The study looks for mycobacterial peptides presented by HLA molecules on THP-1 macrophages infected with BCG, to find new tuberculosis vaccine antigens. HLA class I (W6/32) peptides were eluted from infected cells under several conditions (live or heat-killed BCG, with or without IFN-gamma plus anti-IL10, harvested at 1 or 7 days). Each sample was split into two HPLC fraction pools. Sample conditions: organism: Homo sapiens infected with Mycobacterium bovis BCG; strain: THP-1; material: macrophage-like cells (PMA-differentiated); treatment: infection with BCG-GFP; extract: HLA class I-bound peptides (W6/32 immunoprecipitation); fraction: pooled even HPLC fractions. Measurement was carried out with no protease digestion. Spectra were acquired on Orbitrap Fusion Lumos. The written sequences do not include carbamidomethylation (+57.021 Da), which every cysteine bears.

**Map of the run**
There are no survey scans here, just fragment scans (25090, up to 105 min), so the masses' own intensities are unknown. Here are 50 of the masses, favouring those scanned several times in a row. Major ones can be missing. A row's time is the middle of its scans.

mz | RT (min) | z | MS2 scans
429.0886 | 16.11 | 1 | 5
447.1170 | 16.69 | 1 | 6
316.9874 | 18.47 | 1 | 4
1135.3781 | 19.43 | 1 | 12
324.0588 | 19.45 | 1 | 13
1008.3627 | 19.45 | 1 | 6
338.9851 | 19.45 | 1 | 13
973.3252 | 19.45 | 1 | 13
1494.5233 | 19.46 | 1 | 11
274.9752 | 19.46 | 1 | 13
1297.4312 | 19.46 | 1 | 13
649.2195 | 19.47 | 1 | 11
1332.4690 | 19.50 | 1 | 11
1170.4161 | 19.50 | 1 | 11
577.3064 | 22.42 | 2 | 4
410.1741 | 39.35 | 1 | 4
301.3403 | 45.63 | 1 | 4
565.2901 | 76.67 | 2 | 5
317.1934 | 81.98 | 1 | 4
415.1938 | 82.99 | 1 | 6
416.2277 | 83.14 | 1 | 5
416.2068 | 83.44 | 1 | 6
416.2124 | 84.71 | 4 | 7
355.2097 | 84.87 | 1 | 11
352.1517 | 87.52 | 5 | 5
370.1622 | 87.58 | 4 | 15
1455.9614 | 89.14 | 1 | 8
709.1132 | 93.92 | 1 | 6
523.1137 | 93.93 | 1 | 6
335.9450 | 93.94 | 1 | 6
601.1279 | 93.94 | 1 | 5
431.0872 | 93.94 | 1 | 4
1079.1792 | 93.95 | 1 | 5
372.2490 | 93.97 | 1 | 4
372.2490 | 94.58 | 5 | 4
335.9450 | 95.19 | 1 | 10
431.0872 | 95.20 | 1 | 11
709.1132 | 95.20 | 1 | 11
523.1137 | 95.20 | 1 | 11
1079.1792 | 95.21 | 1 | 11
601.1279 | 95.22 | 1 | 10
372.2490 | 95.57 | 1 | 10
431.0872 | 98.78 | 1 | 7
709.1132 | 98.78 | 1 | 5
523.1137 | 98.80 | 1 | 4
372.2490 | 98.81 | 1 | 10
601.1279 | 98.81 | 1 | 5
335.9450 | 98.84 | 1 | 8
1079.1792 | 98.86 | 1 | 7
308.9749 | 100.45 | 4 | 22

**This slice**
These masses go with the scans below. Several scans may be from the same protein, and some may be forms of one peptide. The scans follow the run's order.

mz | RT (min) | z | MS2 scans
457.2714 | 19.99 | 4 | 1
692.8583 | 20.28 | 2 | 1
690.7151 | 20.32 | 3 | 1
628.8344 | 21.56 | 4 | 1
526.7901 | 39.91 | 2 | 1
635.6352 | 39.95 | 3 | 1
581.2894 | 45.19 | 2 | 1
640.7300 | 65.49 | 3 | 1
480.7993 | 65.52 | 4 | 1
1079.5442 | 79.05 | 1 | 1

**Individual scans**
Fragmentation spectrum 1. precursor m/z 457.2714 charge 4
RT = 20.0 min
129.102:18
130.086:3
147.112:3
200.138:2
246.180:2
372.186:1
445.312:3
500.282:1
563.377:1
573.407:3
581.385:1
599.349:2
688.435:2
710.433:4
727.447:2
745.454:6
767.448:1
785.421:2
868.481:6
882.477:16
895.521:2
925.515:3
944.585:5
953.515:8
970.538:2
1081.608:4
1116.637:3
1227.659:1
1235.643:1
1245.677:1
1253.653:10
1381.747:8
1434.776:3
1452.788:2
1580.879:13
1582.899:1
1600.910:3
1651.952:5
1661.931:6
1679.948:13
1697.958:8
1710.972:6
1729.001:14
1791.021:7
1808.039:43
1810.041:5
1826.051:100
Top hit: PKRKAEGDAKGDKAKVK 99%
Peaks accounted for: 147.112 (y1), 246.180 (y2), 445.312 (y4), 573.407 (y5), 688.435 (y6), 745.454 (y7), 944.585 (y9), 1116.637 (y11), 1245.677 (y12), 1600.910 (y15), 1729.001 (y16), 581.385 (b5), 710.433 (b6), 767.448 (b7), 882.477 (b8), 953.515 (b9), 1081.608 (b10), 1253.653 (b12), 1381.747 (b13), 1452.788 (b14), 1580.879 (b15), 1679.948 (b16), 129.102 (y1-H2O), 130.086 (y1-NH3), 727.447 (y7-H2O), 1227.659 (y12-H2O), 1582.899 (y15-H2O), 563.377 (b5-H2O), 1235.643 (b12-H2O), 1434.776 (b14-H2O), 1661.931 (b16-H2O), 925.515 (a9), 1651.952 (a16), 1826.051 (parent), 200.138 (internal KA), 372.186 (internal GDAK)

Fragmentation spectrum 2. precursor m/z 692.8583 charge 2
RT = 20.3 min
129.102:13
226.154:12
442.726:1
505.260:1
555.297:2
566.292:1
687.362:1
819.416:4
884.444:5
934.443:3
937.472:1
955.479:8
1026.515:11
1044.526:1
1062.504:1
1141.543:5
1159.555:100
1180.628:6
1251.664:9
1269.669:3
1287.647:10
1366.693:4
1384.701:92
Top hit: PKPQDGKETKAAD 99%
Peaks accounted for: 505.260 (y5), 819.416 (y8), 934.443 (y9), 1062.504 (y10), 1159.555 (y11), 1287.647 (y12), 226.154 (b2), 566.292 (b5), 555.297 (b10(2+)), 1180.628 (b11), 1251.664 (b12), 1141.543 (y11-H2O), 1384.701 (parent)

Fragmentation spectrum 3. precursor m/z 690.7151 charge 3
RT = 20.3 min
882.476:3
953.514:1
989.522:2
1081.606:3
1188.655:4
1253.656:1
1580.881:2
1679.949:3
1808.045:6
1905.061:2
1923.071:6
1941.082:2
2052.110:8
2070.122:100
Compared with scan 1, this peptide measures about 244.07 Da heavier. The peaks in common include that scan's b8, b9, b10, b12, b15 and b16. Shifted by that mass: scan 1's y7 to 989.522 (y9 here), y9 to 1188.655 (y11 here).
Top hit: PKRKAEGDAKGDKAKVKDE 90%
Peaks accounted for: 989.522 (y9), 1188.655 (y11), 882.476 (b8), 953.514 (b9), 1081.606 (b10), 1253.656 (b12), 1580.881 (b15), 1679.949 (b16), 1808.045 (b17), 1923.071 (b18), 1905.061 (b18-H2O), 2070.122 (parent)

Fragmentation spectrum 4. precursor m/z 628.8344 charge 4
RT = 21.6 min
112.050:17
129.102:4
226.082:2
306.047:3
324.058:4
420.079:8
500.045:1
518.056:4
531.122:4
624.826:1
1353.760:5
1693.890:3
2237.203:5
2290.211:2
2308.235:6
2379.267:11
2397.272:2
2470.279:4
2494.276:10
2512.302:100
Against scan 2, this peptide measures about 1127.61 Da heavier. Moved by the same mass: scan 2's b2 to 1353.760 (b10 here), b5 to 1693.890 (b13 here), b11 to 2308.235 (b19 here), b12 to 2379.267 (b20 here).
Top hit: YRRRRPENPKPQDGKETKAAD 90%
Peaks accounted for: 1353.760 (b10), 1693.890 (b13), 2237.203 (b18), 2308.235 (b19), 2379.267 (b20), 2290.211 (b19-H2O), 2512.302 (parent)

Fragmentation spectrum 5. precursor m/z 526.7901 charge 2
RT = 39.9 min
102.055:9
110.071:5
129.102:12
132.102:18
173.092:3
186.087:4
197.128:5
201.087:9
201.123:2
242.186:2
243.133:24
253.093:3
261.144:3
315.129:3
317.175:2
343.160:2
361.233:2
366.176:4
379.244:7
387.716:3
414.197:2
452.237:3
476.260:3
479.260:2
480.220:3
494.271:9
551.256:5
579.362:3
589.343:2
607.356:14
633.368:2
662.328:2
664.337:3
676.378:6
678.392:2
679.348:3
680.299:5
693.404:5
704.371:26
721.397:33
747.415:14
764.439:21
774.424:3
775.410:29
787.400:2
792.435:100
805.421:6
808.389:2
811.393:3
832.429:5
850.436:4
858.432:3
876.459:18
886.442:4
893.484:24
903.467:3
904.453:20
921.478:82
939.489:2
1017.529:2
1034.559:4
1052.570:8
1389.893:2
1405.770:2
Top hit: LHDIKNAEL 98%
Peaks accounted for: 132.102 (y1), 261.144 (y2), 939.489 (y8), 366.176 (b3), 479.260 (b4), 607.356 (b5), 721.397 (b6), 792.435 (b7), 921.478 (b8), 243.133 (y2-H2O), 589.343 (b5-H2O), 704.371 (b6-NH3), 774.424 (b7-H2O), 775.410 (b7-NH3), 387.716 (b7-H2O(2+)), 903.467 (b8-H2O), 904.453 (b8-NH3), 452.237 (b8-H2O(2+)), 579.362 (a5), 693.404 (a6), 764.439 (a7), 893.484 (a8), 1052.570 (parent), 173.092 (internal AE-CO), 186.087 (internal NA), 201.087 (internal AE), 242.186 (internal IK), 253.093 (internal HD), 315.129 (internal NAE), 494.271 (internal HDIK), 102.055 (immonium E), 110.071 (immonium H)

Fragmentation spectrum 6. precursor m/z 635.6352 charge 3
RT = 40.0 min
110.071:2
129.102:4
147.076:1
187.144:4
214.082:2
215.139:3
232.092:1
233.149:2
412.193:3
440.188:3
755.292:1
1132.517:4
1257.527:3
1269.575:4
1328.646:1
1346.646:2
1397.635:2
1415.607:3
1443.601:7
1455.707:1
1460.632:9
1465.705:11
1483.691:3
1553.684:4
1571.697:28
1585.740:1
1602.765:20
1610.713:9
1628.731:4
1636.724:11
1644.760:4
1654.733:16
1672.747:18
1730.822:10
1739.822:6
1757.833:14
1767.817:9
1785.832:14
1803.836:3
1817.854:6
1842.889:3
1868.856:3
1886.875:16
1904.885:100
Top hit: SSGAHGEEGSARMWKTLT 99%
Peaks accounted for: 233.149 (y2), 1465.705 (y13), 1602.765 (y14), 1730.822 (y16), 1817.854 (y17), 232.092 (b3), 440.188 (b5), 755.292 (b8), 1257.527 (b13), 1443.601 (b14), 1571.697 (b15), 1672.747 (b16), 1785.832 (b17), 215.139 (y2-H2O), 1585.740 (y14-NH3), 214.082 (b3-H2O), 1553.684 (b15-H2O), 1654.733 (b16-H2O), 1767.817 (b17-H2O), 147.076 (a2), 412.193 (a5), 1415.607 (a14), 1644.760 (a16), 1757.833 (a17), 1904.885 (parent), 110.071 (immonium H)

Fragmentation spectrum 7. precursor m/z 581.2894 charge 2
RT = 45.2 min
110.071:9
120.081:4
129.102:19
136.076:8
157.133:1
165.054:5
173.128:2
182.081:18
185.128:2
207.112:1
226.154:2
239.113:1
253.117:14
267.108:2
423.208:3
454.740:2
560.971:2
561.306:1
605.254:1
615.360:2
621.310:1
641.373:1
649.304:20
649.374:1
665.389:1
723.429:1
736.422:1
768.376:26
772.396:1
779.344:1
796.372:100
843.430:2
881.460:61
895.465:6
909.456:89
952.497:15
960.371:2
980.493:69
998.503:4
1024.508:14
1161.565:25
Top hit: HERPEFIAY 99%
Peaks accounted for: 182.081 (y1), 253.117 (y2), 895.465 (y7), 1024.508 (y8), 267.108 (b2), 423.208 (b3), 649.304 (b5), 796.372 (b6), 909.456 (b7), 980.493 (b8), 779.344 (b6-NH3), 239.113 (a2), 621.310 (a5), 768.376 (a6), 881.460 (a7), 952.497 (a8), 1161.565 (parent), 157.133 (internal IA-CO), 185.128 (internal IA), 110.071 (immonium H), 120.081 (immonium F), 136.076 (immonium Y)

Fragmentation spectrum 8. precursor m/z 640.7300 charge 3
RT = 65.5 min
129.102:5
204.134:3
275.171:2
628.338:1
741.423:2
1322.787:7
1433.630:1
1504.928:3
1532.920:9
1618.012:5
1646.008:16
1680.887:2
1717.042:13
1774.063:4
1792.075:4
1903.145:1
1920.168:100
Top hit: LRGDSVIVVLRNPLIAGK 90%
Peaks accounted for: 204.134 (y2), 275.171 (y3), 628.338 (b6), 741.423 (b7), 1322.787 (b12), 1532.920 (b14), 1646.008 (b15), 1717.042 (b16), 1774.063 (b17), 129.102 (y1-H2O), 1504.928 (a14), 1618.012 (a15), 1920.168 (parent)

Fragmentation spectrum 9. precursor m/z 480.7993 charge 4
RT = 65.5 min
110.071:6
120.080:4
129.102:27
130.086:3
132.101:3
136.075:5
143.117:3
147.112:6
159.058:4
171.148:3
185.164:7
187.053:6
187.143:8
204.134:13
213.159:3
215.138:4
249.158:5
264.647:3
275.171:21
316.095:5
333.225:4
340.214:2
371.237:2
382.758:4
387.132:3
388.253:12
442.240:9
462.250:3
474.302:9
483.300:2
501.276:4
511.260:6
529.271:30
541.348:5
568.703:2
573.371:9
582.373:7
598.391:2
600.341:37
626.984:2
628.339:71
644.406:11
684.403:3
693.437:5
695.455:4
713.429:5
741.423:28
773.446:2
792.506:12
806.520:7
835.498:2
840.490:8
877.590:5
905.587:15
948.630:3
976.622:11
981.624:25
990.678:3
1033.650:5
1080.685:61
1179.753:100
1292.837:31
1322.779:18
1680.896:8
Same neutral mass as scan 8, in a different charge state and at about the same time. Shared peaks include scan 8's b6, b7, b12, y2 and y3.
Top hit: LRGDSVIVVLRNPLIAGK 99%
Peaks accounted for: 147.112 (y1), 204.134 (y2), 275.171 (y3), 388.253 (y4), 598.391 (y6), 981.624 (y9), 1080.685 (y10), 1179.753 (y11), 1292.837 (y12), 442.240 (b4), 529.271 (b5), 628.339 (b6), 741.423 (b7), 840.490 (b8), 1322.779 (b12), 129.102 (y1-H2O), 130.086 (y1-NH3), 511.260 (b5-H2O), 501.276 (a5), 600.341 (a6), 713.429 (a7), 185.164 (internal VI-CO), 213.159 (internal VI), 483.300 (internal VLRN)

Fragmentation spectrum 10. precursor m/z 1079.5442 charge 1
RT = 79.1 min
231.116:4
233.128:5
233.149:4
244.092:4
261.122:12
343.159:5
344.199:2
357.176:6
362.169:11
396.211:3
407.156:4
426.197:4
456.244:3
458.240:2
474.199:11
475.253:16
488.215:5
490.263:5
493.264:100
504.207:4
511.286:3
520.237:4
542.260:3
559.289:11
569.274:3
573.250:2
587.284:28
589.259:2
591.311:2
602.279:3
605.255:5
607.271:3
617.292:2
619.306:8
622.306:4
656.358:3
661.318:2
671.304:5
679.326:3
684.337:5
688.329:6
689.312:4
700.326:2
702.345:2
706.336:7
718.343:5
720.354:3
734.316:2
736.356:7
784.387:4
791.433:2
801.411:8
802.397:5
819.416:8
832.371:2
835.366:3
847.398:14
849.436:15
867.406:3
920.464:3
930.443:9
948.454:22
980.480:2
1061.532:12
Top hit: VMIGGEPYTL 99%
Peaks accounted for: 233.149 (y2), 396.211 (y3), 493.264 (y4), 622.306 (y5), 679.326 (y6), 736.356 (y7), 849.436 (y8), 980.480 (y9), 231.116 (b2), 344.199 (b3), 458.240 (b5), 587.284 (b6), 684.337 (b7), 847.398 (b8), 948.454 (b9), 475.253 (y4-H2O), 661.318 (y6-H2O), 718.343 (y7-H2O), 569.274 (b6-H2O), 930.443 (b9-H2O), 559.289 (a6), 1061.532 (parent-H2O), 233.128 (internal PY-CO), 244.092 (internal GGE), 261.122 (internal PY), 357.176 (internal IGGE), 362.169 (internal PYT)

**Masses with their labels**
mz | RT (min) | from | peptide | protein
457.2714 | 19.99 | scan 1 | PKRKAEGDAKGDKAKVK | HMGN2
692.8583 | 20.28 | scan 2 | PKPQDGKETKAAD | YBX1
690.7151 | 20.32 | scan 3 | PKRKAEGDAKGDKAKVKDE | HMGN2
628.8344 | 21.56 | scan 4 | YRRRRPENPKPQDGKETKAAD | YBX1
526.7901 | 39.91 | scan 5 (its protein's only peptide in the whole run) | LHDIKNAEL | TTC13 (rests on one peptide)
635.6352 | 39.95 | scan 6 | SSGAHGEEGSARMWKTLT | COX6A1
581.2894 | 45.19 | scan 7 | HERPEFIAY | COX6A1
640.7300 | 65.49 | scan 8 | LRGDSVIVVLRNPLIAGK | SNRPD2
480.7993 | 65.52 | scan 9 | LRGDSVIVVLRNPLIAGK | SNRPD2
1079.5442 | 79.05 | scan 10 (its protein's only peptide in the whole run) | VMIGGEPYTL | CDC42 (rests on one peptide)

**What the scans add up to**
- Scans 1 and 3: 2 peptides of Non-histone chromosomal protein HMG-17 (HMGN2, P05204, Homo sapiens). These scans cover residues 2-20 of its 90 residues.
- Scans 2 and 4: 2 peptides of Y-box-binding protein 1 (YBX1, P67809, Homo sapiens). These scans cover residues 287-307 of its 324 residues.
- Scans 6 and 7: 2 peptides of Cytochrome c oxidase subunit 6A1, mitochondrial (COX6A1, P12074, Homo sapiens). These scans cover residues 25-42 and 66-74 of its 109 residues.